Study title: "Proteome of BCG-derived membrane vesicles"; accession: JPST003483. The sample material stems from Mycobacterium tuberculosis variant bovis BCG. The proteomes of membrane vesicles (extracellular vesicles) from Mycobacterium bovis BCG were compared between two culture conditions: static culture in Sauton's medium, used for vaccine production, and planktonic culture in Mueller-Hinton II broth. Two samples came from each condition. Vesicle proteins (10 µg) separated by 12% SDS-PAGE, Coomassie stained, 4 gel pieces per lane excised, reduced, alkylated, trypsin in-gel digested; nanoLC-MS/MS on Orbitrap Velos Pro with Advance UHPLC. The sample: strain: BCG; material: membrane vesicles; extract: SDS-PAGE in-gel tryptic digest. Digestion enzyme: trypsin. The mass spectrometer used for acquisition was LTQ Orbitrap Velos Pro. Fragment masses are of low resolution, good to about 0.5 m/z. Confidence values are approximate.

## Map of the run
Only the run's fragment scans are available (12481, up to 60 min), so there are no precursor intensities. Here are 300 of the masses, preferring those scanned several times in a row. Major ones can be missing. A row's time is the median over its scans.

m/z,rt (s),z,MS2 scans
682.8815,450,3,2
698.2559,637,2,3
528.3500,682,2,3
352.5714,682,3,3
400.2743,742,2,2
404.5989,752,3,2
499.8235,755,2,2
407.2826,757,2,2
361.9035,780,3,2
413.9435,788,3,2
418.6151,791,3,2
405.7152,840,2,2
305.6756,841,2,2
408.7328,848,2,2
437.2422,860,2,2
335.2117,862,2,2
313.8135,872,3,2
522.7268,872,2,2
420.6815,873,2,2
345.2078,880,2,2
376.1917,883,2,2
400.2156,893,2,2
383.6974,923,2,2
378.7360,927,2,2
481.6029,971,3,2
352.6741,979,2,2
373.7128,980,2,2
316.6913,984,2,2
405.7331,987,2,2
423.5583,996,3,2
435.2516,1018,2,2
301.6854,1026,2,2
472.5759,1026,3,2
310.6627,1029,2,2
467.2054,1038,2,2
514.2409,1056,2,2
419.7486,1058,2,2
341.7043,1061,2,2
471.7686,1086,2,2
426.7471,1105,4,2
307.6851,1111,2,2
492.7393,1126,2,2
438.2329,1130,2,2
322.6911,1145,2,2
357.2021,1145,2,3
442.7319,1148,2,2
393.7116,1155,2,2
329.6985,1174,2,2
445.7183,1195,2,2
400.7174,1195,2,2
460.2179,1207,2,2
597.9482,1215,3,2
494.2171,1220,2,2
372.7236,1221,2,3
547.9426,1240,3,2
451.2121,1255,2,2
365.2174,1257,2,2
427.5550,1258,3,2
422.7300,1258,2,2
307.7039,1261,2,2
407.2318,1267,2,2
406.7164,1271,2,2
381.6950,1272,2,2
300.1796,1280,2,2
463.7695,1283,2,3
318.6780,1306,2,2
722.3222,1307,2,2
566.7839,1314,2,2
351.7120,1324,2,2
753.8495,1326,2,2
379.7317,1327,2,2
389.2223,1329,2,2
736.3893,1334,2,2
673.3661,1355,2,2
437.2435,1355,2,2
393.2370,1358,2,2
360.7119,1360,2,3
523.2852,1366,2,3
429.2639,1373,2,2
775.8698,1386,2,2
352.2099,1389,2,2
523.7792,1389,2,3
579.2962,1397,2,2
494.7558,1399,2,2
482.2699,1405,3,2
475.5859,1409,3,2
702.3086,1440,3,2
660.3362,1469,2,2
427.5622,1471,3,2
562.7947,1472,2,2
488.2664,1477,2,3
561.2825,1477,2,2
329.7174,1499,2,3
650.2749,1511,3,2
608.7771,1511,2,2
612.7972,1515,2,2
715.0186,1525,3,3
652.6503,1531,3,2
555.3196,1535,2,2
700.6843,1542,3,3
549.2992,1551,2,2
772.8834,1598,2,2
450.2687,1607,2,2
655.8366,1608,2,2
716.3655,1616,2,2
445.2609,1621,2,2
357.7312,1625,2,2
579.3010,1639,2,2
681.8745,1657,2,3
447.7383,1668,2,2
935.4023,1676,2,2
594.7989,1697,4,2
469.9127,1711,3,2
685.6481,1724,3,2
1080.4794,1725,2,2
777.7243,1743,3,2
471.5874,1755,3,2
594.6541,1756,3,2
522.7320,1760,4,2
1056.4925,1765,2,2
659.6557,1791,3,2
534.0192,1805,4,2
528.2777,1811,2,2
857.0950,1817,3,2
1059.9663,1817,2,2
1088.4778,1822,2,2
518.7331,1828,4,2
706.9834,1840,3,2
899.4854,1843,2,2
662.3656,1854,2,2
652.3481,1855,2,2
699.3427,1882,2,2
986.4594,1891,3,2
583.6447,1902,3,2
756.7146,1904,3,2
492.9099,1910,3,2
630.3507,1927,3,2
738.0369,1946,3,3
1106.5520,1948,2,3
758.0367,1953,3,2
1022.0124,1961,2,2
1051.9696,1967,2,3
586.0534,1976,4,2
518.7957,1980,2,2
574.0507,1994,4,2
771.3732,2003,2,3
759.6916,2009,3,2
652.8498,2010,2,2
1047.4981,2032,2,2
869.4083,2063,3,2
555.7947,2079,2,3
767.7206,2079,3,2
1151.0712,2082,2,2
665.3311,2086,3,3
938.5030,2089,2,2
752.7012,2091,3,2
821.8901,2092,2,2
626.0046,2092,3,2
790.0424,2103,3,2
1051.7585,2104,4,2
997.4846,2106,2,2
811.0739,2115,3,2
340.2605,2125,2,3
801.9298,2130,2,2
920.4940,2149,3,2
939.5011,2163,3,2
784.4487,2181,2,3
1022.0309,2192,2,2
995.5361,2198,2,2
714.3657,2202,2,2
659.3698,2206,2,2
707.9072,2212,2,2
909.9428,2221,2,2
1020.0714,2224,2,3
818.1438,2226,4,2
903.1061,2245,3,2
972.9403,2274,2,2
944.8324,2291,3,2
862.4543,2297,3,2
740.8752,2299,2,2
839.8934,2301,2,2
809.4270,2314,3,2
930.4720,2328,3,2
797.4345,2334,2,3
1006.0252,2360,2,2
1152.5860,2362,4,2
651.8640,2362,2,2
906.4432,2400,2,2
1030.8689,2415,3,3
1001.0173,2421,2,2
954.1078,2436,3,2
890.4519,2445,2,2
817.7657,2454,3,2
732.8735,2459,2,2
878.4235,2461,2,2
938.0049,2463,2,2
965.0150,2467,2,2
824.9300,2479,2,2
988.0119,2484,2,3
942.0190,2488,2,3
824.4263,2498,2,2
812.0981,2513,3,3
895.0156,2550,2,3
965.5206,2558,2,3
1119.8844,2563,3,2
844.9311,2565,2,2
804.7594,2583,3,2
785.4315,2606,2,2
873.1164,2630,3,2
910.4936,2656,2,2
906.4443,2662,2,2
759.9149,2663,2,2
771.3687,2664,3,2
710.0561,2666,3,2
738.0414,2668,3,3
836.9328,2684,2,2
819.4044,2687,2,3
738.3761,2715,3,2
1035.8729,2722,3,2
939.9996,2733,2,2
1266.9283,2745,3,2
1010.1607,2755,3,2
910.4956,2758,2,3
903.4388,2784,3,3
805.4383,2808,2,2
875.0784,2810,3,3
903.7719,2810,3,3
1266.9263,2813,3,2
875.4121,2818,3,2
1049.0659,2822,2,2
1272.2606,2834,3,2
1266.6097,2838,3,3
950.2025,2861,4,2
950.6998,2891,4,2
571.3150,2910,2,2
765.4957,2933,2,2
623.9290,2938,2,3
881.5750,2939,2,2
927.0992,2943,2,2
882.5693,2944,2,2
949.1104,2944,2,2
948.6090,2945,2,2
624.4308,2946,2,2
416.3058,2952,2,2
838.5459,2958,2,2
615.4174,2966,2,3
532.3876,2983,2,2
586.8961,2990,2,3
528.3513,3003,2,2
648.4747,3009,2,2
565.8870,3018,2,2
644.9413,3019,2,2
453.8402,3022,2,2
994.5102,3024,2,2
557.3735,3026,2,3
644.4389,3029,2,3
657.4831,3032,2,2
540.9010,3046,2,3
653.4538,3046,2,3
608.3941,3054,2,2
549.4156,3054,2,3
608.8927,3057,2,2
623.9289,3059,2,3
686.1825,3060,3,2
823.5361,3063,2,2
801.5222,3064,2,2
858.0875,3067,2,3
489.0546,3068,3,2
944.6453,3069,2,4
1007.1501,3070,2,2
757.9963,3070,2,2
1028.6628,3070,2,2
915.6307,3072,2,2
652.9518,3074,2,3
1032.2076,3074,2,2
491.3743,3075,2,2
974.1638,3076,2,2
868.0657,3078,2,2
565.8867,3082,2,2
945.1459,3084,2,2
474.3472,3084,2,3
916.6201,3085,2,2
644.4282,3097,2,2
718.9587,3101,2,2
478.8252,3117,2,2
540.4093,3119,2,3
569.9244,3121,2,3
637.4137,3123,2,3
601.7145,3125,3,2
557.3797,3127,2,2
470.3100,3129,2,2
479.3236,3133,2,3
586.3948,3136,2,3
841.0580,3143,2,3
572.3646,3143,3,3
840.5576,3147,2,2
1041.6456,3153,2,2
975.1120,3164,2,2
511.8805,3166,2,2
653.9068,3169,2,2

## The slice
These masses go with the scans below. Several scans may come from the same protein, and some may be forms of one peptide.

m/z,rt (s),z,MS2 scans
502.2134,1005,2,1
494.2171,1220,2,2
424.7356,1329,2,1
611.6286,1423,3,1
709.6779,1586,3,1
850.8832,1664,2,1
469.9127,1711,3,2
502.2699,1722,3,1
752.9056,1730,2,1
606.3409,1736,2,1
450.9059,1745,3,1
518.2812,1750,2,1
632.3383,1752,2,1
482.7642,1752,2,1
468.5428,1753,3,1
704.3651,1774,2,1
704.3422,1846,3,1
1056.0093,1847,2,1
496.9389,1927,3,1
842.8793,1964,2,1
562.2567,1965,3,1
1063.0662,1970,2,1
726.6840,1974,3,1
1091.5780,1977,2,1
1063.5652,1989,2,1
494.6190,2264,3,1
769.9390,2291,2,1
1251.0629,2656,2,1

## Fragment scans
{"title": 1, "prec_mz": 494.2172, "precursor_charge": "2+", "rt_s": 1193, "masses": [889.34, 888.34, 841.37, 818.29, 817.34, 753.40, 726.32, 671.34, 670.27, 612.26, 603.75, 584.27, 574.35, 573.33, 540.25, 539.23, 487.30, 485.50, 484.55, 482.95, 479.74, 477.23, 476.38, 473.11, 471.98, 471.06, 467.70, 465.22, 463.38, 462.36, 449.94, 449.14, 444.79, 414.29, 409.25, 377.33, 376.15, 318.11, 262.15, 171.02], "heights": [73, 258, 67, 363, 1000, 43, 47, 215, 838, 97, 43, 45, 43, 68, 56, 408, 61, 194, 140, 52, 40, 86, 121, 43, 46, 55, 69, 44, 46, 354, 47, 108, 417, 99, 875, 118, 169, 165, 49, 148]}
Peaks accounted for:
ion	m/z
y2	262.15
y3	376.15
y4	539.23
y5	670.27
y6	817.34
y6²⁺	409.25
y7	888.34
y7²⁺	444.79
b2	171.02
b3	318.11
b4	449.14
b5	612.26
b6	726.32
b7	841.37
a5	584.27
prec-H2O²⁺	485.50
y4 isotope	540.25
y5 isotope	671.34
y6 isotope	818.29
y7 isotope	889.34
Call: VAM[Oxidation]MYNDK [very high, 99%]
Source protein: UPF0182 protein Rv3193c (Rv3193c, P9WFL3)

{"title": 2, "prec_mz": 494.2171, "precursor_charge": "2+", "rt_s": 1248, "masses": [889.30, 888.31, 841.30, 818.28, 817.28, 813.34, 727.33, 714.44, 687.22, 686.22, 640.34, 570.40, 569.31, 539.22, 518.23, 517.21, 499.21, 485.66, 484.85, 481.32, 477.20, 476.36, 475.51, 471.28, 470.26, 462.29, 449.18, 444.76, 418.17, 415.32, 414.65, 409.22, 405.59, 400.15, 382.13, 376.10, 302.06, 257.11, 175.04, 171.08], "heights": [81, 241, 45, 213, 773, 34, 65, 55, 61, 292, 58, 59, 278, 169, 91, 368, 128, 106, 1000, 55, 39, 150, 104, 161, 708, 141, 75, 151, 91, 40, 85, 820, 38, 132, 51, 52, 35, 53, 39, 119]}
The same precursor as scan 1. A modification may sit on another residue here, which would move the fragments between the two sites. Shared peaks include scan 1's b4, b7, y3, y4, y6, y6²⁺, y7 and y7²⁺.
Peaks accounted for:
ion	m/z
y3	376.10
y4	539.22
y5	686.22
y6	817.28
y6²⁺	409.22
y7	888.31
y7²⁺	444.76
b2	171.08
b3	302.06
b4	449.18
b7	841.30
y6-H2O²⁺	400.15
a7	813.34
prec-H2O²⁺	484.85
y5 isotope	687.22
y6 isotope	818.28
y7 isotope	889.30
Call: VAMM[Oxidation]YNDK [very high, 99%]
Source protein: UPF0182 protein Rv3193c (Rv3193c, P9WFL3)

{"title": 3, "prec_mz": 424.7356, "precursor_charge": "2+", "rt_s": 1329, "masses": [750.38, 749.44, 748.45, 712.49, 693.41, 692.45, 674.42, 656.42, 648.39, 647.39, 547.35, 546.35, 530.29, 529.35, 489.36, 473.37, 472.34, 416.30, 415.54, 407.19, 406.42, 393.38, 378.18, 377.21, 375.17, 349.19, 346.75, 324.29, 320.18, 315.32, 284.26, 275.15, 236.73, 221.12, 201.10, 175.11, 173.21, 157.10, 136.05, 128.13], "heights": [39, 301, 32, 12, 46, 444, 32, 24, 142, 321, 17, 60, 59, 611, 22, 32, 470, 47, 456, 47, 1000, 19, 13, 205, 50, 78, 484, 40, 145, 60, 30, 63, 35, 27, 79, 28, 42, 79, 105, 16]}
Peaks accounted for:
ion	m/z
y1	175.11
y4	472.34
y4²⁺	236.73
y5	529.35
y6	692.45
y6²⁺	346.75
y7	749.44
b3	320.18
b4	377.21
b7-H2O	656.42
a4	349.19
prec-H2O²⁺	415.54
Imm-Y	136.05
b4 isotope	378.18
y4 isotope	473.37
y5 isotope	530.29
y6 isotope	693.41
y7 isotope	750.38
Call: VGYGPTVR [very high, 99%]
Source protein: UPF0182 protein Rv3193c (Rv3193c, P9WFL3)

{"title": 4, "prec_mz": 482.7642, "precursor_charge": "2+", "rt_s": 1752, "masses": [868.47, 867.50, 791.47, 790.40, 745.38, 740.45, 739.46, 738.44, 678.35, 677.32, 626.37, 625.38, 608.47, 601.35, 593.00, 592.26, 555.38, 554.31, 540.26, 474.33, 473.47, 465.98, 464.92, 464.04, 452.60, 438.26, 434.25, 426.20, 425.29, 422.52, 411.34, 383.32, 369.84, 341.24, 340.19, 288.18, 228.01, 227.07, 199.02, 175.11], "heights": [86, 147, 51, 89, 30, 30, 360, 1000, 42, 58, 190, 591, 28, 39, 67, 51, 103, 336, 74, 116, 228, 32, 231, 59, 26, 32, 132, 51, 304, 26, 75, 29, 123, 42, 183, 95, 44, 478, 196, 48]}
Peaks accounted for:
ion	m/z
y1	175.11
y2	288.18
y3	425.29
y4	554.31
y5	625.38
y6	738.44
y6²⁺	369.84
y7	867.50
y7²⁺	434.25
b2	227.07
b3	340.19
b4	411.34
b5	540.26
b6	677.32
b7	790.40
a2	199.02
a4	383.32
y3 isotope	426.20
y4 isotope	555.38
y5 isotope	626.37
y6 isotope	739.46
b7 isotope	791.47
y7 isotope	868.47
Call: PELAEHLR [very high, 99%]
Source protein: UPF0182 protein Rv3193c (Rv3193c, P9WFL3)

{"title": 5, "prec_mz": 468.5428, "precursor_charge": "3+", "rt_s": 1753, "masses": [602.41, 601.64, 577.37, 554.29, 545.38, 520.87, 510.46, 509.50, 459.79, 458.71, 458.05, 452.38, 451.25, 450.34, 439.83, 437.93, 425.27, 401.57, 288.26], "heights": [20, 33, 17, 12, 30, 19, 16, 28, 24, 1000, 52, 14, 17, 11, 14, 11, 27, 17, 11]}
Peaks accounted for:
ion	m/z
y3	425.27
y8²⁺	509.50
y10²⁺	601.64
Call: SDIAPELAEHLR with an iron(III) ion in place of three protons (+52.911 Da) (unlocalised) [low, 40%] / other [low, 60%]
Source protein: UPF0182 protein Rv3193c (Rv3193c, P9WFL3), if the peptide is right

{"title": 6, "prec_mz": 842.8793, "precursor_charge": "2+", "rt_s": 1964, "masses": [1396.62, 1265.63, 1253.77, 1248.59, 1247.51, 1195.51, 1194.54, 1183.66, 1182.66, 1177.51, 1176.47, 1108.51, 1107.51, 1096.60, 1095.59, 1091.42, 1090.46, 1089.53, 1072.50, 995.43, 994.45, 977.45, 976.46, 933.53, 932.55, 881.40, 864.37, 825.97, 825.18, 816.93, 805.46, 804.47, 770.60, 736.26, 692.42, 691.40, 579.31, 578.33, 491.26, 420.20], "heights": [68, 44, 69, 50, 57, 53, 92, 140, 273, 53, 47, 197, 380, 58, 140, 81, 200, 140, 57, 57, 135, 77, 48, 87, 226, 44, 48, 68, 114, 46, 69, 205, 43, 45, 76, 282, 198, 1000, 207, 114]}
Peaks accounted for:
ion	m/z
y3	420.20
y4	491.26
y5	578.33
y6	691.40
y7	804.47
y8	932.55
y9	1095.59
y10	1182.66
y11	1253.77
b8	881.40
b9	994.45
b10	1107.51
b11	1194.54
b12	1265.63
b13	1396.62
b7-NH3	736.26
b8-NH3	864.37
b9-H2O	976.46
b9-NH3	977.45
b10-H2O	1089.53
b10-NH3	1090.46
b11-H2O	1176.47
b11-NH3	1177.51
b12-H2O	1247.51
y5 isotope	579.31
y6 isotope	692.42
y7 isotope	805.46
y8 isotope	933.53
b9 isotope	995.43
b10-NH3 isotope	1091.42
y9 isotope	1096.60
b10 isotope	1108.51
y10 isotope	1183.66
b11 isotope	1195.51
Call: DDNSASYQLISAMNR [very high, 99%]
Source protein: UPF0182 protein Rv3193c (Rv3193c, P9WFL3)

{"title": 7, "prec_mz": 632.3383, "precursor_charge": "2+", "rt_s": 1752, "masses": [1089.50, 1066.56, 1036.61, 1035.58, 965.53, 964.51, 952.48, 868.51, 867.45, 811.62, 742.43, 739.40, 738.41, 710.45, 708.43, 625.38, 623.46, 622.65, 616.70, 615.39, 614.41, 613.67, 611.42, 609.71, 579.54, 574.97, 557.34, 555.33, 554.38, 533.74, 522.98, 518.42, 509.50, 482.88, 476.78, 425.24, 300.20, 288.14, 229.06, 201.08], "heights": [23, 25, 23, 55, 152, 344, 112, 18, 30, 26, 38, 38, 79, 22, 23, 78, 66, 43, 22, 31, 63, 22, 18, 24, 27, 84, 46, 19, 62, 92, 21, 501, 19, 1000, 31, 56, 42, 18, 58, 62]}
Against scan 4, the neutral mass is about 299.15 Da heavier. The peaks in common include that scan's y2, y3, y4, y5, y6 and y7. Shifted by that mass: scan 4's b4 to 710.45 (b7 here), b7 to 1089.50 (b10 here).
Peaks accounted for:
ion	m/z
y2	288.14
y3	425.24
y4	554.38
y5	625.38
y6	738.41
y7	867.45
y8	964.51
y8²⁺	482.88
y9	1035.58
y9²⁺	518.42
y10²⁺	574.97
b2	229.06
b3	300.20
b7	710.45
b10	1089.50
a2	201.08
prec-H2O²⁺	623.46
y4 isotope	555.33
y6 isotope	739.40
y7 isotope	868.51
y8 isotope	965.53
y9 isotope	1036.61
Call: DIAPELAEHLR [very high, 99%]
Source protein: UPF0182 protein Rv3193c (Rv3193c, P9WFL3)

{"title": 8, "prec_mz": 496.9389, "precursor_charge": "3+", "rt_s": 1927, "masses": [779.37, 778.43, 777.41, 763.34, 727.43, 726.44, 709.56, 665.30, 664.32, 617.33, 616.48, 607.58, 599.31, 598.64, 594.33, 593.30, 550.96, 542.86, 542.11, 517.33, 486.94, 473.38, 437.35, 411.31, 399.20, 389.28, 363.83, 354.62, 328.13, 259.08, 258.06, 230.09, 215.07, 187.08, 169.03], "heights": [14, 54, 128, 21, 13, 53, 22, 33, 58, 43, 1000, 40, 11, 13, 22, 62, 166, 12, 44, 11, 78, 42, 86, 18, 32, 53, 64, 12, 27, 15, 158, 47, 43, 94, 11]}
Peaks accounted for:
ion	m/z
y3²⁺	187.08
y7	726.44
y7²⁺	363.83
y8²⁺	437.35
y9²⁺	486.94
y10²⁺	550.96
y11²⁺	616.48
y12³⁺	473.38
b2	258.06
b3	389.28
b6	763.34
a2	230.09
y7 isotope	727.43
Call: AWMQVFPGTVKPK [very high, 99%]
Source protein: UPF0182 protein Rv3193c (Rv3193c, P9WFL3)

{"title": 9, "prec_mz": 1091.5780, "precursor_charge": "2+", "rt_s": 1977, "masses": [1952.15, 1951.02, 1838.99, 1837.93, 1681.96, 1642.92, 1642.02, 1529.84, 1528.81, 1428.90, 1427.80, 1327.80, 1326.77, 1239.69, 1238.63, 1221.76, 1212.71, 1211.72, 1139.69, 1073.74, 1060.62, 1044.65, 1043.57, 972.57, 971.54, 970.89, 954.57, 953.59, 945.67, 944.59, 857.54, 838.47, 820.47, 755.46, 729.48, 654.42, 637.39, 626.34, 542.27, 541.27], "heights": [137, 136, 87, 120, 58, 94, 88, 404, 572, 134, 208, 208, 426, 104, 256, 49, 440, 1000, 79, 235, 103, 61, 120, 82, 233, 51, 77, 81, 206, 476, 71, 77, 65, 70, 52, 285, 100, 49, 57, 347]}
Peaks accounted for:
ion	m/z
y7	729.48
y8	857.54
y9	944.59
y10	1043.57
y12	1211.72
y13	1326.77
y14	1427.80
y15	1528.81
y16	1642.02
y19²⁺	970.89
b5	541.27
b6	654.42
b7	755.46
b9	971.54
b11	1139.69
b12	1238.63
b16	1681.96
b18	1837.93
b19	1951.02
b6-NH3	637.39
b8-H2O	838.47
b9-H2O	953.59
b12-NH3	1221.76
a6	626.34
b5 isotope	542.27
y9 isotope	945.67
b9 isotope	972.57
y10 isotope	1044.65
y12 isotope	1212.71
b12 isotope	1239.69
y13 isotope	1327.80
y14 isotope	1428.90
y15 isotope	1529.84
y16 isotope	1642.92
b18 isotope	1838.99
b19 isotope	1952.15
Call: [Carbamidomethyl]-LANNAITTDPAVSQDLGVIGR [moderate, 65%] / other [very low, 35%]
Source protein: UPF0182 protein Rv3193c (Rv3193c, P9WFL3), if the peptide is right

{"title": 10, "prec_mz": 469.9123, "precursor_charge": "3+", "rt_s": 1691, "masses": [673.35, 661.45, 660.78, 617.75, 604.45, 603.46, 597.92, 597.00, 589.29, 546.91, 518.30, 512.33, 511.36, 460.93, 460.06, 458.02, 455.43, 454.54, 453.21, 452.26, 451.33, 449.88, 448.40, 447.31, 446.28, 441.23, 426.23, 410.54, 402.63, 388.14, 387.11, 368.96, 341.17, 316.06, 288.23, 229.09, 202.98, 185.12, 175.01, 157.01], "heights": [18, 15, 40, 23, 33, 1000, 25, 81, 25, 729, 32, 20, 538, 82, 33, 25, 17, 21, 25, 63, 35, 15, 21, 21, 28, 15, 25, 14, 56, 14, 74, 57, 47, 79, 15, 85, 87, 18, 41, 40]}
Peaks accounted for:
ion	m/z
y8²⁺	511.36
y9²⁺	546.91
y10²⁺	603.46
y11²⁺	660.78
b2	202.98
b3	316.06
b4	387.11
y1-H2O	157.01
b4 isotope	388.14
Call: SDIAPELAEH[Carbamidomethyl]LR [low, 55%] / SDIAPELAE[Carbamidomethyl]HLR [very low, 10%] / SDIAPE[Carbamidomethyl]LAEHLR [very low, 10%] / other [very low, 25%]
Source protein: UPF0182 protein Rv3193c (Rv3193c, P9WFL3), if the peptide is right

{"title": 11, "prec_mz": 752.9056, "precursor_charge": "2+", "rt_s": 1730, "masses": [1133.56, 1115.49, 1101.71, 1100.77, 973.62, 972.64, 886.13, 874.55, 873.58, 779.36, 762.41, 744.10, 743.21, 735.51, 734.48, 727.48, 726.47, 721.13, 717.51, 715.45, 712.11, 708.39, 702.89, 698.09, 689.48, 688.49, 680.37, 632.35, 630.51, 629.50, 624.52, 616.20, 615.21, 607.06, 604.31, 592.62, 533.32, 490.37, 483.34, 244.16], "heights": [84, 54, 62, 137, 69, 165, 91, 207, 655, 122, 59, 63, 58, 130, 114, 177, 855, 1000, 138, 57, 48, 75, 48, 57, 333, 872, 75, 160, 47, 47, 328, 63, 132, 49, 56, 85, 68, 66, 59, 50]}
Compared with scan 8, the neutral mass is about 16.00 Da heavier. Shared peaks include that scan's y7. Shifted by that mass, divided by the ion's charge: scan 8's b6 to 779.36, y11²⁺ to 624.52.
Peaks accounted for:
ion	m/z
y2	244.16
y6	629.50
y7	726.47
y8	873.58
y9	972.64
y10	1100.77
y11²⁺	624.52
y12²⁺	717.51
b4	533.32
b5	632.35
b6	779.36
b10	1133.56
b6-NH3	762.41
b10-H2O	1115.49
a5	604.31
prec-H2O²⁺	744.10
y7 isotope	727.48
y8 isotope	874.55
y9 isotope	973.62
y10 isotope	1101.71
Call: AWM[Oxidation]QVFPGTVKPK [very high, 99%]
Source protein: UPF0182 protein Rv3193c (Rv3193c, P9WFL3)

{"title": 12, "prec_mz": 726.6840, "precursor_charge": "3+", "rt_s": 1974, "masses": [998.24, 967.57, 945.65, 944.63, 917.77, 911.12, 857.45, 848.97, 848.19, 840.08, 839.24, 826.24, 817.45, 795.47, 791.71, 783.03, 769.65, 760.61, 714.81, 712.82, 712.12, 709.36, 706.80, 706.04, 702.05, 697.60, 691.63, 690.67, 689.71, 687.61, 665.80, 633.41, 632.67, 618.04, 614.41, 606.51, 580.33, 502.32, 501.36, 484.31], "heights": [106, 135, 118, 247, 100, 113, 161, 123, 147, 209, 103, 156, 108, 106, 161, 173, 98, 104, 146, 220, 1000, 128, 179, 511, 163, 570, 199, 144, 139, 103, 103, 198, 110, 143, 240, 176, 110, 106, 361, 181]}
Peaks accounted for:
ion	m/z
y5	501.36
y6	614.41
y8	857.45
y9	944.63
y12²⁺	606.51
y13²⁺	690.67
y15²⁺	791.71
y16²⁺	848.19
b9	967.57
b12²⁺	618.04
b18²⁺	917.77
b6-NH3	580.33
y5 isotope	502.32
y9 isotope	945.65
Call: LANNAITTDPAVSQDLGVIGR with an iron(III) ion in place of three protons (+52.911 Da); the site is not settled [low, 40%] / other [low, 60%]
Source protein: UPF0182 protein Rv3193c (Rv3193c, P9WFL3), if the peptide is right

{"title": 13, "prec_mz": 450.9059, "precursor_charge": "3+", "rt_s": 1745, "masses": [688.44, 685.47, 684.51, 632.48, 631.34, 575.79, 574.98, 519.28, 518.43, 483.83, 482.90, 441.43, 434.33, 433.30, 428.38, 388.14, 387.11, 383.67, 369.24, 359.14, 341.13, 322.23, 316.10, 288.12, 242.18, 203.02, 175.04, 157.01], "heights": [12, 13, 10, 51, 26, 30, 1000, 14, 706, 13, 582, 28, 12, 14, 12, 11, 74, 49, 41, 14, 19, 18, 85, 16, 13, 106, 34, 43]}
Compared with scan 7, the neutral mass is about 87.03 Da heavier. Recurring here: scan 7's y8²⁺, y9²⁺ and y10²⁺. Moved by the same mass: that scan's b2 to 316.10 (b3 here), b3 to 387.11 (b4 here).
Peaks accounted for:
ion	m/z
y8²⁺	482.90
y9²⁺	518.43
y10²⁺	574.98
y10³⁺	383.67
y11²⁺	632.48
b2	203.02
b3	316.10
b4	387.11
y1-H2O	157.01
b4 isotope	388.14
Call: SDIAPELAEHLR [very high, 99%]
Source protein: UPF0182 protein Rv3193c (Rv3193c, P9WFL3)

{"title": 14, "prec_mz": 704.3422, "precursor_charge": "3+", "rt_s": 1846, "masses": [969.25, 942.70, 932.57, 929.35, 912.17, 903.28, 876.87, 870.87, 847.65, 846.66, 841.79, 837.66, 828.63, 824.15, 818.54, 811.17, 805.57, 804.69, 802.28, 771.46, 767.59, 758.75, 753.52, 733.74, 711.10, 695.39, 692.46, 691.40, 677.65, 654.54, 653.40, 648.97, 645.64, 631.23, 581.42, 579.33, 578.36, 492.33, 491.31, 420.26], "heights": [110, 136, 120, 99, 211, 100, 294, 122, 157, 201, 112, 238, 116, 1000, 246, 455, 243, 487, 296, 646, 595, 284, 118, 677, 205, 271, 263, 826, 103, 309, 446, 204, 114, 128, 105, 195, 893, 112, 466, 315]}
Against scan 6, this peptide measures about 426.26 Da heavier. Shared peaks include that scan's y3, y4, y5, y6, y7 and y8.
Peaks accounted for:
ion	m/z
y3	420.26
y4	491.31
y5	578.36
y6	691.40
y7	804.69
y8	932.57
y17²⁺	942.70
b7	771.46
b13²⁺	711.10
b14²⁺	767.59
b15²⁺	811.17
b16²⁺	846.66
b17²⁺	912.17
b18²⁺	969.25
b11-H2O²⁺	581.42
b16-H2O²⁺	837.66
y4 isotope	492.33
y5 isotope	579.33
y6 isotope	692.46
y7 isotope	805.57
Call: NIAKDDNSASYQLISAMNR [very high, 99%]
Source protein: UPF0182 protein Rv3193c (Rv3193c, P9WFL3)

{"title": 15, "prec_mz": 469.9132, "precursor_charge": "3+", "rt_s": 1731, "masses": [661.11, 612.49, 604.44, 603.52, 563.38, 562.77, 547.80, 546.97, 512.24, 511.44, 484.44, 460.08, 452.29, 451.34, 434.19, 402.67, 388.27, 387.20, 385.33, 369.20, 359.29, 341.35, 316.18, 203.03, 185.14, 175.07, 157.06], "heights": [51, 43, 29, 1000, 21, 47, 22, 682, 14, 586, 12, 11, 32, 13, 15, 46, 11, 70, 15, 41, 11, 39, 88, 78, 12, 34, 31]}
Compared with scan 13, the neutral mass is about 57.02 Da heavier. The peaks in common include scan 13's b2, b3 and b4. Shifted by that mass, divided by the ion's charge: scan 13's y8²⁺ to 511.44, y9²⁺ to 546.97, y10²⁺ to 603.52, y11²⁺ to 661.11.
Peaks accounted for:
ion	m/z
y8²⁺	511.44
y9²⁺	546.97
y10²⁺	603.52
y11²⁺	661.11
b2	203.03
b3	316.18
b4	387.20
y1-H2O	157.06
b4-H2O	369.20
b4 isotope	388.27
Call: SDIAPELAEH[Carbamidomethyl]LR [low, 55%] / SDIAPELAE[Carbamidomethyl]HLR [very low, 10%] / other [very low, 35%]
Source protein: UPF0182 protein Rv3193c (Rv3193c, P9WFL3), if the peptide is right

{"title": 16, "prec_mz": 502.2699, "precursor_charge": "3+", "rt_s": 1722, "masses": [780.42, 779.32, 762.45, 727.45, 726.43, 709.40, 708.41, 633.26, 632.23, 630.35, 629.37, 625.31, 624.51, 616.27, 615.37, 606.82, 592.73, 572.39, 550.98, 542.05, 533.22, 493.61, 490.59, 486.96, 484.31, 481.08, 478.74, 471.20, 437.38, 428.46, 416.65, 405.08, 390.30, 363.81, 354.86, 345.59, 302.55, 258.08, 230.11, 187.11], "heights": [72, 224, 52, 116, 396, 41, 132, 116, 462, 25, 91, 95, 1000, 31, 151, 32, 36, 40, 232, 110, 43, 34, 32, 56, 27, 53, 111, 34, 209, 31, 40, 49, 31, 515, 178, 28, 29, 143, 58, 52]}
Same neutral mass as scan 11, at another charge and at about the same time. Shared peaks include that scan's b4, b5, b6, y6, y7 and y11²⁺.
Peaks accounted for:
ion	m/z
y4	471.20
y5	572.39
y6	629.37
y7	726.43
y7²⁺	363.81
y8²⁺	437.38
y9²⁺	486.96
y10²⁺	550.98
y11²⁺	624.51
b2	258.08
b3	405.08
b4	533.22
b5	632.23
b6	779.32
b6²⁺	390.30
y7-H2O²⁺	354.86
a2	230.11
y12³⁺ or y9-NH3²⁺	478.74
y11-H2O²⁺ or b5-NH3	615.37
y7-H2O or y12-H2O²⁺	708.41
y6 isotope	630.35
b5 isotope	633.26
y7 isotope	727.45
b6 isotope	780.42
Call: AWM[Oxidation]QVFPGTVKPK [very high, 99%]
Source protein: UPF0182 protein Rv3193c (Rv3193c, P9WFL3)

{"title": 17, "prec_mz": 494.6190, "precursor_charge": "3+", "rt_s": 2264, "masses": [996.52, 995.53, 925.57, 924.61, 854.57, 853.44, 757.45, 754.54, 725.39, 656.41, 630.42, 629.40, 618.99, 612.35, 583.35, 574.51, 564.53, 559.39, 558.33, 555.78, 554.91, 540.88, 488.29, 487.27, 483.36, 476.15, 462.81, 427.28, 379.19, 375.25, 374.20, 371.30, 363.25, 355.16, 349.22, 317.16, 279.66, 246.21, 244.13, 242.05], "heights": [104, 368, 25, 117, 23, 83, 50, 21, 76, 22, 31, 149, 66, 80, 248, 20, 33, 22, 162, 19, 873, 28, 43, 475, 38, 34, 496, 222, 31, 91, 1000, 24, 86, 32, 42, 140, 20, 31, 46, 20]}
Peaks accounted for:
ion	m/z
y2	246.21
y3	317.16
y4	374.20
y5	487.27
y5²⁺	244.13
y6	558.33
y6²⁺	279.66
y7	629.40
y8	757.45
y8²⁺	379.19
y11²⁺	564.53
y13²⁺	656.41
b3	242.05
b4	355.16
b5	483.36
b7	725.39
b7²⁺	363.25
b8	853.44
b8²⁺	427.28
b9	924.61
b9²⁺	462.81
b10	995.53
b11²⁺	554.91
b12²⁺	583.35
b13²⁺	618.99
y4 isotope	375.25
y5 isotope	488.29
y6 isotope	559.39
y7 isotope	630.42
b8 isotope	854.57
b9 isotope	925.57
b10 isotope	996.52
Call: VAALQEIQAAIGAAR [very high, 99%]
Source protein: UPF0182 protein Rv3193c (Rv3193c, P9WFL3)

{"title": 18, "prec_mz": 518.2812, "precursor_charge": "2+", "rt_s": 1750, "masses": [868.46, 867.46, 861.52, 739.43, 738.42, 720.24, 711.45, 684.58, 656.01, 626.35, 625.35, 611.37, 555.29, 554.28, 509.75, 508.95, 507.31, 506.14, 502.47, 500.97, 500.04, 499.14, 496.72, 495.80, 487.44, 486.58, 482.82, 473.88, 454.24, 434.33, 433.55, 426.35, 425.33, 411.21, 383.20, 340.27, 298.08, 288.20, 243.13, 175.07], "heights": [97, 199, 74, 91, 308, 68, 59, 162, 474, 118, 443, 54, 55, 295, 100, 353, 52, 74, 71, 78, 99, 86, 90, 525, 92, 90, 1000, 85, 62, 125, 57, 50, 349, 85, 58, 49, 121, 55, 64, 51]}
Relative to scan 4, this peptide measures about 71.03 Da heavier. The peaks in common include scan 4's y1, y2, y3, y4, y5, y6, y7 and y7²⁺. Moved by the same mass: scan 4's b2 to 298.08 (b3 here), b3 to 411.21 (b4 here), b5 to 611.37 (b6 here), b7 to 861.52 (b8 here).
Peaks accounted for:
ion	m/z
y1	175.07
y2	288.20
y3	425.33
y4	554.28
y5	625.35
y6	738.42
y7	867.46
y7²⁺	434.33
y8²⁺	482.82
b3	298.08
b4	411.21
b6	611.37
b8	861.52
y8-H2O²⁺	473.88
a4	383.20
a5	454.24
prec-H2O²⁺	508.95
y3 isotope	426.35
y4 isotope	555.29
y5 isotope	626.35
y6 isotope	739.43
y7 isotope	868.46
Call: APELAEHLR [very high, 99%]
Source protein: UPF0182 protein Rv3193c (Rv3193c, P9WFL3)

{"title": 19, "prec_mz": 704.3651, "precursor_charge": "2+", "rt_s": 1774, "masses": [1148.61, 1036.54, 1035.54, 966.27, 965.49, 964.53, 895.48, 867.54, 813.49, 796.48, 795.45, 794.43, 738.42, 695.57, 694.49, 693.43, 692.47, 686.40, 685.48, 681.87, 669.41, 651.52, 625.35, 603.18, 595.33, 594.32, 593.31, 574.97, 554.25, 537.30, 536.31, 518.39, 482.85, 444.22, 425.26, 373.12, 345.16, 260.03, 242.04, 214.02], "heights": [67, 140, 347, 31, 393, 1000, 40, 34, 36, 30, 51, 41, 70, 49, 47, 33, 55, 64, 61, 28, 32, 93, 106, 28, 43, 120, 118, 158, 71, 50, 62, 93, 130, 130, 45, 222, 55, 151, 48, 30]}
Against scan 13, this peptide measures about 57.02 Da heavier. Shared peaks include that scan's y8²⁺, y9²⁺ and y10²⁺. Moved by the same mass: scan 13's b2 to 260.03, b3 to 373.12, b4 to 444.22.
Peaks accounted for:
ion	m/z
y3	425.26
y4	554.25
y5	625.35
y6	738.42
y7	867.54
y8	964.53
y8²⁺	482.85
y9	1035.54
y9²⁺	518.39
y10	1148.61
y10²⁺	574.97
b2	260.03
b3	373.12
b4	444.22
y4-H2O	536.31
b2-H2O	242.04
a3	345.16
prec-H2O²⁺	695.57
y8 isotope	965.49
y9 isotope	1036.54
Call: [Carbamidomethyl]-SDIAPELAEHLR [moderate, 65%] / SD[Carbamidomethyl]IAPELAEHLR [very low, 5%] / other [very low, 30%]
Source protein: UPF0182 protein Rv3193c (Rv3193c, P9WFL3), if the peptide is right

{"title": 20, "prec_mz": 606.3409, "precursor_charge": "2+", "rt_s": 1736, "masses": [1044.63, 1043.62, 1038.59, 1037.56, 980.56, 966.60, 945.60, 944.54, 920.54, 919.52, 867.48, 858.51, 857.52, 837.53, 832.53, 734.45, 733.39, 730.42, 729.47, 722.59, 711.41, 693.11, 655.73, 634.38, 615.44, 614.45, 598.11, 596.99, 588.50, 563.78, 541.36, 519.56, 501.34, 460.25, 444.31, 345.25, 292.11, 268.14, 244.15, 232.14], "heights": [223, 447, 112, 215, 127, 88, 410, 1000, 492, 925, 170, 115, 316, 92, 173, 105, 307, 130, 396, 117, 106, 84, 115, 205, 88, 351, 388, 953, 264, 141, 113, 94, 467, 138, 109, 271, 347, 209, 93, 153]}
Peaks accounted for:
ion	m/z
y2	232.14
y3	345.25
y4	444.31
y5	501.34
y6	614.45
y7	729.47
y8	857.52
y9	944.54
y10	1043.62
b3	268.14
b7	711.41
b9	867.48
b10	980.56
b11	1037.56
prec-H2O²⁺	596.99
y6 isotope	615.44
y7 isotope	730.42
y8 isotope	858.51
y9 isotope	945.60
b11 isotope	1038.59
y10 isotope	1044.63
Call: PAVSQDLGVIGR [very high, 99%]
Source protein: UPF0182 protein Rv3193c (Rv3193c, P9WFL3)

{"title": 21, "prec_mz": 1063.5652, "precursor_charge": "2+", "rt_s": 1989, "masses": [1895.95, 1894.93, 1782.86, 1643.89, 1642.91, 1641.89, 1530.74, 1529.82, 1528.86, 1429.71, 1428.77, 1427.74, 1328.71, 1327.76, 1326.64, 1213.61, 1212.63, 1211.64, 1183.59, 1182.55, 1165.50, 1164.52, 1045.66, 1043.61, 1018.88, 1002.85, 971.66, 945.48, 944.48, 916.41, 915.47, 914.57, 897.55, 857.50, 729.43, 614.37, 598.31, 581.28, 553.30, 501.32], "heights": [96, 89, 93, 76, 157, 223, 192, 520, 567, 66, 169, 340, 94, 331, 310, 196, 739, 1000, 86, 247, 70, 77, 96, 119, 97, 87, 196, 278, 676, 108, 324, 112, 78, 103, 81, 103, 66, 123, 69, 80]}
Compared with scan 20, this peptide measures about 914.45 Da heavier. Shared peaks include that scan's y5, y6, y7, y8, y9 and y10. Moved by the same mass: that scan's b3 to 1182.55 (b12 here), b10 to 1894.93 (b19 here).
Peaks accounted for:
ion	m/z
y5	501.32
y6	614.37
y7	729.43
y8	857.50
y9	944.48
y10	1043.61
y12	1211.64
y13	1326.64
y14	1427.74
y15	1528.86
y16	1641.89
y18²⁺	914.57
y19²⁺	971.66
b6	598.31
b9	915.47
b12	1182.55
b19	1894.93
b6-NH3	581.28
b9-H2O	897.55
b12-H2O	1164.52
b9 isotope	916.41
y9 isotope	945.48
b12 isotope	1183.59
y12 isotope	1212.63
y14 isotope	1428.77
y15 isotope	1529.82
y16 isotope	1642.91
b19 isotope	1895.95
Call: LANN[Deamidated]AITTDPAVSQDLGVIGR [moderate, 65%] / LAN[Deamidated]NAITTDPAVSQDLGVIGR [very low, 30%]
Source protein: UPF0182 protein Rv3193c (Rv3193c, P9WFL3)

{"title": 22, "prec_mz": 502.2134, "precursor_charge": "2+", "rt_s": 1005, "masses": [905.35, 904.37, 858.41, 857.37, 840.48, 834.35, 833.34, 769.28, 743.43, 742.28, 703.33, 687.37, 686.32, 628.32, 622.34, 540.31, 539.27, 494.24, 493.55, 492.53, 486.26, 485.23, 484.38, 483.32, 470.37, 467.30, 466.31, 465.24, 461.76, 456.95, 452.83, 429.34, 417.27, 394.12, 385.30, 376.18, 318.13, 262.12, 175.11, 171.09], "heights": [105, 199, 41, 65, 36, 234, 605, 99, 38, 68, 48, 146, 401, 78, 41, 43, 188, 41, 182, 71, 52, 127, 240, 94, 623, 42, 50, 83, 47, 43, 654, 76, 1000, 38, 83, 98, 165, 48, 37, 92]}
Against scan 1, this peptide measures about 15.99 Da heavier. Recurring here: scan 1's b2, b3, y2, y3 and y4. Moved by the same mass: that scan's b4 to 465.24, b5 to 628.32, b6 to 742.28, b7 to 857.37, y5 to 686.32.
Peaks accounted for:
ion	m/z
y2	262.12
y3	376.18
y4	539.27
y5	686.32
y6	833.34
y6²⁺	417.27
y7	904.37
y7²⁺	452.83
b2	171.09
b3	318.13
b4	465.24
b5	628.32
b6	742.28
b7	857.37
prec-H2O²⁺	493.55
y4 isotope	540.31
y5 isotope	687.37
b6 isotope	743.43
y6 isotope	834.35
b7 isotope	858.41
y7 isotope	905.35
Call: VAM[Oxidation]M[Oxidation]YNDK [very high, 99%]
Source protein: UPF0182 protein Rv3193c (Rv3193c, P9WFL3)

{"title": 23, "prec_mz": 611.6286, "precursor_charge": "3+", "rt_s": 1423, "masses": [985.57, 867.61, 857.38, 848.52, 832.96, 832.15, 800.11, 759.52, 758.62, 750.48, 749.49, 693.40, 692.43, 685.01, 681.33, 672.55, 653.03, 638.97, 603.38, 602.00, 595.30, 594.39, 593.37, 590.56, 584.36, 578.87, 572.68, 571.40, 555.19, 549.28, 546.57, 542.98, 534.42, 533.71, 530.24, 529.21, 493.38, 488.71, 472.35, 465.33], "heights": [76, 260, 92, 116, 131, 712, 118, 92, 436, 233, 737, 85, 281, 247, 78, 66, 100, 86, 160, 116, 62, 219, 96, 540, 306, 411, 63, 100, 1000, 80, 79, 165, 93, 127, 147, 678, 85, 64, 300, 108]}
Relative to scan 22, this peptide measures about 829.45 Da heavier. The peaks in common include scan 22's b4 and b7. Moved by the same mass, divided by the ion's charge: that scan's y6²⁺ to 832.15 (y14²⁺ here), y7²⁺ to 867.61 (y15²⁺ here).
Peaks accounted for:
ion	m/z
y4	472.35
y5	529.21
y6	692.43
y7	749.49
y8	848.52
y9²⁺	488.71
y10²⁺	546.57
y11²⁺	603.38
y12²⁺	685.01
y13²⁺	758.62
y14²⁺	832.15
y14³⁺	555.19
y15²⁺	867.61
y15³⁺	578.87
b4	465.33
b7	857.38
b8	985.57
b8²⁺	493.38
b9²⁺	542.98
b10²⁺	571.40
b11²⁺	653.03
b12²⁺	681.33
y11-H2O²⁺	594.39
b12-H2O²⁺	672.55
y5 isotope	530.24
y6 isotope	693.40
y7 isotope	750.48
Call: VAM[Oxidation]M[Oxidation]YNDKVGYGPTVR [very high, 99%]
Source protein: UPF0182 protein Rv3193c (Rv3193c, P9WFL3)

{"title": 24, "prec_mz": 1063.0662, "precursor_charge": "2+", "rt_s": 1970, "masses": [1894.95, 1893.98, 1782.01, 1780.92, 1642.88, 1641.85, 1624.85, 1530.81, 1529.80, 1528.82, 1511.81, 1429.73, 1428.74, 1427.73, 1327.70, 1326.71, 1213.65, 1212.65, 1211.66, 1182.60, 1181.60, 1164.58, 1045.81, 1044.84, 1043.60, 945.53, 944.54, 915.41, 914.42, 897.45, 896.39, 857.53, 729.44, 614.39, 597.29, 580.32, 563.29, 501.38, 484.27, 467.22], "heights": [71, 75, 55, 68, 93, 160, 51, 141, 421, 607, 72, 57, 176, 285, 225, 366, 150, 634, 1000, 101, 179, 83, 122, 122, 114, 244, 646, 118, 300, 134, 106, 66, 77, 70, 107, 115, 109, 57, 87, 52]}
Compared with scan 20, this peptide measures about 913.45 Da heavier. The peaks in common include that scan's y5, y6, y7, y8, y9 and y10. Moved by the same mass: scan 20's b3 to 1181.60 (b12 here), b9 to 1780.92 (b18 here), b10 to 1893.98 (b19 here).
Peaks accounted for:
ion	m/z
y5	501.38
y6	614.39
y7	729.44
y8	857.53
y9	944.54
y10	1043.60
y12	1211.66
y13	1326.71
y14	1427.73
y15	1528.82
y16	1641.85
b5	484.27
b6	597.29
b9	914.42
b12	1181.60
b18	1780.92
b19	1893.98
b5-NH3	467.22
b6-NH3	580.32
b9-H2O	896.39
b9-NH3	897.45
b12-NH3	1164.58
b9 isotope	915.41
y9 isotope	945.53
b12 isotope	1182.60
y12 isotope	1212.65
y13 isotope	1327.70
y14 isotope	1428.74
y15 isotope	1529.80
y16 isotope	1642.88
b18 isotope	1782.01
b19 isotope	1894.95
Call: LANNAITTDPAVSQDLGVIGR [very high, 99%]
Source protein: UPF0182 protein Rv3193c (Rv3193c, P9WFL3)

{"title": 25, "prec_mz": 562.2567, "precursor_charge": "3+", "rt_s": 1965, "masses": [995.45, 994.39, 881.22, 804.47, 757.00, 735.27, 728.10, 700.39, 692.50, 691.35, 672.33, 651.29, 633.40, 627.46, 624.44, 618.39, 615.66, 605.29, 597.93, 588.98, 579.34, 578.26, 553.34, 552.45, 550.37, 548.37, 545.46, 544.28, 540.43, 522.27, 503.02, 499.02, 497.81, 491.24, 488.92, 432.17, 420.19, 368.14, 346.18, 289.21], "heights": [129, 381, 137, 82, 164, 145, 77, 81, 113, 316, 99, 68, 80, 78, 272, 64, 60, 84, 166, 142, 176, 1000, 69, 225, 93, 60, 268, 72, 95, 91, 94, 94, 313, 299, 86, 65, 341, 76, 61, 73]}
The same neutral mass as scan 6, at another charge and at about the same time. The peaks in common include that scan's b8, b9, y3, y4, y5, y6 and y7.
Peaks accounted for:
ion	m/z
y2	289.21
y3	420.19
y4	491.24
y5	578.26
y6	691.35
y6²⁺	346.18
y7	804.47
y9²⁺	548.37
y11²⁺	627.46
y13²⁺	728.10
b5	503.02
b8	881.22
b9	994.39
b9²⁺	497.81
b11²⁺	597.93
b12²⁺	633.40
y11-H2O²⁺	618.39
b7-H2O	735.27
b7-H2O²⁺	368.14
b9-H2O²⁺	488.92
b10-H2O²⁺	545.46
b11-H2O²⁺	588.98
b12-H2O²⁺	624.44
y5 isotope	579.34
y6 isotope	692.50
b9 isotope	995.45
Call: DDNSASYQLISAMNR [very high, 99%]
Source protein: UPF0182 protein Rv3193c (Rv3193c, P9WFL3)

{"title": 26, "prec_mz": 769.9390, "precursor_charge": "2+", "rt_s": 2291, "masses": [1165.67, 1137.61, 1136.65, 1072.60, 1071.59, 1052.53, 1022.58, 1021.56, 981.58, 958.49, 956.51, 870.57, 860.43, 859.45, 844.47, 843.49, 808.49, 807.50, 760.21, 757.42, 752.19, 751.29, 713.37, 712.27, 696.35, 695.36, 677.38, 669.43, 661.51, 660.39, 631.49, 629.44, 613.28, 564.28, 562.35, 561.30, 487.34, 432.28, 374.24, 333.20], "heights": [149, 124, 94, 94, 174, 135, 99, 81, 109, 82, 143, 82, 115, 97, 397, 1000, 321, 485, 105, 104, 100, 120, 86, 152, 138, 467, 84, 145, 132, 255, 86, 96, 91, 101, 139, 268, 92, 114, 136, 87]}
Peaks accounted for:
ion	m/z
y4	374.24
y5	487.34
y7	629.44
y8	757.42
y9	870.57
y11²⁺	564.28
b6	669.43
b9	981.58
b10	1052.53
b11	1165.67
Call: [Carbamidomethyl]-VAALQEIQAAIGAAR [low, 40%] / other [low, 60%]
Source protein: UPF0182 protein Rv3193c (Rv3193c, P9WFL3), if the peptide is right

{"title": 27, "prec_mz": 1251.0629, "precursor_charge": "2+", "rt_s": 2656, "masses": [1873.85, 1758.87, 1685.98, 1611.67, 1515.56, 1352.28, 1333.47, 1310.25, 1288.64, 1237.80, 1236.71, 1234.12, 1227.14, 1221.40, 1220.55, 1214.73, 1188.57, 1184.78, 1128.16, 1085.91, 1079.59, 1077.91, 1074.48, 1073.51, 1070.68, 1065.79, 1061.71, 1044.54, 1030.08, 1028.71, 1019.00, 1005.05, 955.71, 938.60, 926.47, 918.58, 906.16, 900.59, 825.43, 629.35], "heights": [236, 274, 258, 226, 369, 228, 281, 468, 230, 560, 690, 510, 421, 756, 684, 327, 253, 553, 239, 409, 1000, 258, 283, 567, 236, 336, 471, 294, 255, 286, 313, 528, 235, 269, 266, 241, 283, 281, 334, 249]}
Peaks accounted for:
ion	m/z
b5	629.35
b7	825.43
b8	926.47
b9	1073.51
b10	1220.55
b17²⁺	1030.08
b18²⁺	1079.59
b19²⁺	1128.16
b20²⁺	1184.78
b9 isotope	1074.48
Call: YHVNDPVTFFSTSDFWDVPLD [high, 90%]
Source protein: UPF0182 protein Rv3193c (Rv3193c, P9WFL3)

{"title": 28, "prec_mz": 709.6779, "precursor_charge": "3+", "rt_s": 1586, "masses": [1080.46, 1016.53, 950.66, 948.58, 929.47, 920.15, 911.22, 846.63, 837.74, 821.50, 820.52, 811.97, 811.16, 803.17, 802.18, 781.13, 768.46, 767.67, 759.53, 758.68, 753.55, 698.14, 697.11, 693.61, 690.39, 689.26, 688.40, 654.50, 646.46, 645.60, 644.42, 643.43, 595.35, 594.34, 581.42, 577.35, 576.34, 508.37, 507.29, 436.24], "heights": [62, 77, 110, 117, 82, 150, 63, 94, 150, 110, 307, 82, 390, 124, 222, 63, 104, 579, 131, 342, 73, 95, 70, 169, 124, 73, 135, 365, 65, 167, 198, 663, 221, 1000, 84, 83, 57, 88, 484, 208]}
Compared with scan 14, this peptide measures about 16.01 Da heavier. The peaks in common include that scan's b14²⁺, b15²⁺ and b16²⁺. Shifted by that mass, divided by the ion's charge: scan 14's b17²⁺ to 920.15, y3 to 436.24, y4 to 507.29, y5 to 594.34, y7 to 820.52.
Peaks accounted for:
ion	m/z
y3	436.24
y4	507.29
y5	594.34
y7	820.52
y8	948.58
y17²⁺	950.66
b9	929.47
b10	1016.53
b12²⁺	654.50
b14²⁺	767.67
b15²⁺	811.16
b16²⁺	846.63
b17²⁺	920.15
y5-H2O	576.34
y5-NH3	577.35
y6-NH3	690.39
b7-H2O	753.55
b11-H2O²⁺	581.42
b14-H2O²⁺	758.68
b15-H2O²⁺	802.18
b17-H2O²⁺	911.22
y4 isotope	508.37
y5 isotope	595.35
y7 isotope	821.50
Call: NIAKDDNSASYQLISAM[Oxidation]NR [very high, 99%]
Source protein: UPF0182 protein Rv3193c (Rv3193c, P9WFL3)

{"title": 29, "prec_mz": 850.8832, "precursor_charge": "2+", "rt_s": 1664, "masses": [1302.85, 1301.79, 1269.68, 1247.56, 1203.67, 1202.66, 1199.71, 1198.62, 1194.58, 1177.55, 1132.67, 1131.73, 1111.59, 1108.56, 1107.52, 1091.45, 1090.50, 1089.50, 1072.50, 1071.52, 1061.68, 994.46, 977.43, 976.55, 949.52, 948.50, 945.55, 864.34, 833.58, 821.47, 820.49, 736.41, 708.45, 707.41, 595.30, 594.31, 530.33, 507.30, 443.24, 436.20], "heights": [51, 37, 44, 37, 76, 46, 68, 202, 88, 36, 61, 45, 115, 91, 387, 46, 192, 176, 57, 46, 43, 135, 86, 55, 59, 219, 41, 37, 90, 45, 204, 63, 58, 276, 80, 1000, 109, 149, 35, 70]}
Compared with scan 25, this peptide measures about 16.00 Da heavier. Recurring here: that scan's b9. Shifted by that mass: that scan's y3 to 436.20, y4 to 507.30, y5 to 594.31, y6 to 707.41, y7 to 820.49.
Peaks accounted for:
ion	m/z
y3	436.20
y4	507.30
y5	594.31
y6	707.41
y7	820.49
y8	948.50
y9	1111.59
y10	1198.62
y11	1269.68
b9	994.46
b10	1107.52
b11	1194.58
b8-NH3	864.34
b9-H2O	976.55
b9-NH3	977.43
b10-H2O	1089.50
b10-NH3	1090.50
b11-NH3	1177.55
b12-H2O	1247.56
y5 isotope	595.30
y6 isotope	708.45
y7 isotope	821.47
y8 isotope	949.52
b10-NH3 isotope	1091.45
b10 isotope	1108.56
y10 isotope	1199.71
Call: DDNSASYQLISAM[Oxidation]NR [very high, 99%]
Source protein: UPF0182 protein Rv3193c (Rv3193c, P9WFL3)

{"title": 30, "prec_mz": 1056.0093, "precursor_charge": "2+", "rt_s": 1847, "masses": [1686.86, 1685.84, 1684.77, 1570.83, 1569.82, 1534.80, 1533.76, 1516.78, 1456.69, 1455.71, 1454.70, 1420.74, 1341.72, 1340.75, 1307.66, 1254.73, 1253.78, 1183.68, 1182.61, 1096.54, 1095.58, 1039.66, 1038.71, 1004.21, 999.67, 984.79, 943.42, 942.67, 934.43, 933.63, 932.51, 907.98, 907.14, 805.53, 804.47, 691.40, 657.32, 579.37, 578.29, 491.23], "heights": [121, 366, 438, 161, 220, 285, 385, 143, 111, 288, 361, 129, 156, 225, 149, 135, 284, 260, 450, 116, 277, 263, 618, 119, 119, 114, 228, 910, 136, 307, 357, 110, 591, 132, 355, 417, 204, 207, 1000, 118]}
The same neutral mass as scan 14, at another charge and at about the same time. The peaks in common include scan 14's y4, y5, y6, y7, y8 and y17²⁺.
Peaks accounted for:
ion	m/z
y4	491.23
y5	578.29
y6	691.40
y7	804.47
y8	932.51
y9	1095.58
y10	1182.61
y11	1253.78
y12	1340.75
y13	1454.70
y14	1569.82
y15	1684.77
y16²⁺	907.14
y17²⁺	942.67
b6	657.32
b12	1307.66
b13	1420.74
b14	1533.76
b14-NH3	1516.78
y5 isotope	579.37
y7 isotope	805.53
y9 isotope	1096.54
y10 isotope	1183.68
y11 isotope	1254.73
y12 isotope	1341.72
y13 isotope	1455.71
b14 isotope	1534.80
y14 isotope	1570.83
y15 isotope	1685.84
Call: NIAKDDNSASYQLISAMNR [very high, 99%]
Source protein: UPF0182 protein Rv3193c (Rv3193c, P9WFL3)

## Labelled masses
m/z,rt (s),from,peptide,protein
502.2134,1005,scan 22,VAM[Oxidation]M[Oxidation]YNDK,Rv3193c
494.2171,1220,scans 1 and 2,VAM[Oxidation]MYNDK,Rv3193c
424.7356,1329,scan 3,VGYGPTVR,Rv3193c
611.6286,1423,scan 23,VAM[Oxidation]M[Oxidation]YNDKVGYGPTVR,Rv3193c
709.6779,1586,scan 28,NIAKDDNSASYQLISAM[Oxidation]NR,Rv3193c
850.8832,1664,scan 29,DDNSASYQLISAM[Oxidation]NR,Rv3193c
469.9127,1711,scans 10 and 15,SDIAPELAEH[Carbamidomethyl]LR (uncertain),"Rv3193c, if the peptide is right"
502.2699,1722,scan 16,AWM[Oxidation]QVFPGTVKPK,Rv3193c
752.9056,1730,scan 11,AWM[Oxidation]QVFPGTVKPK,Rv3193c
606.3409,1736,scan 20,PAVSQDLGVIGR,Rv3193c
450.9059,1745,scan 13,SDIAPELAEHLR,Rv3193c
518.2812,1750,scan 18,APELAEHLR,Rv3193c
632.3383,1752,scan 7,DIAPELAEHLR,Rv3193c
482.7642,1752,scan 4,PELAEHLR,Rv3193c
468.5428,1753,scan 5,"SDIAPELAEHLR, carrying an iron(III) ion in place of three protons (+52.911 Da) at an undetermined site (only a guess)","Rv3193c, if the peptide is right"
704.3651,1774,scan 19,[Carbamidomethyl]-SDIAPELAEHLR (uncertain),"Rv3193c, if the peptide is right"
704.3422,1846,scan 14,NIAKDDNSASYQLISAMNR,Rv3193c
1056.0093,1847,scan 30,NIAKDDNSASYQLISAMNR,Rv3193c
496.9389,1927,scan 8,AWMQVFPGTVKPK,Rv3193c
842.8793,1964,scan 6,DDNSASYQLISAMNR,Rv3193c
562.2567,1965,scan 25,DDNSASYQLISAMNR,Rv3193c
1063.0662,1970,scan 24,LANNAITTDPAVSQDLGVIGR,Rv3193c
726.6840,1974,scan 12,LANNAITTDPAVSQDLGVIGR with an iron(III) ion in place of three protons (+52.911 Da) (unlocalised) (only a guess),"Rv3193c, if the peptide is right"
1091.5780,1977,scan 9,[Carbamidomethyl]-LANNAITTDPAVSQDLGVIGR (uncertain),"Rv3193c, if the peptide is right"
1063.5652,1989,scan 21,LANN[Deamidated]AITTDPAVSQDLGVIGR (site uncertain),Rv3193c
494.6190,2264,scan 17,VAALQEIQAAIGAAR,Rv3193c
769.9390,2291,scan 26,[Carbamidomethyl]-VAALQEIQAAIGAAR (only a guess),"Rv3193c, if the peptide is right"
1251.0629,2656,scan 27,YHVNDPVTFFSTSDFWDVPLD,Rv3193c

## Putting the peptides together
- Scans 1, 2, 3, 4, 6, 7, 8, 11, 13, 14, 16, 17, 18, 20, 21, 22, 23, 24, 25, 27, 28, 29 and 30: 14 peptides of UPF0182 protein Rv3193c (Rv3193c, P9WFL3). These scans cover residues 673-697, 713-733, 751-769, 805-825, 871-886 and 949-963 of its 992 residues. Scans 5, 9, 10, 12, 15, 19 and 26 may belong here too.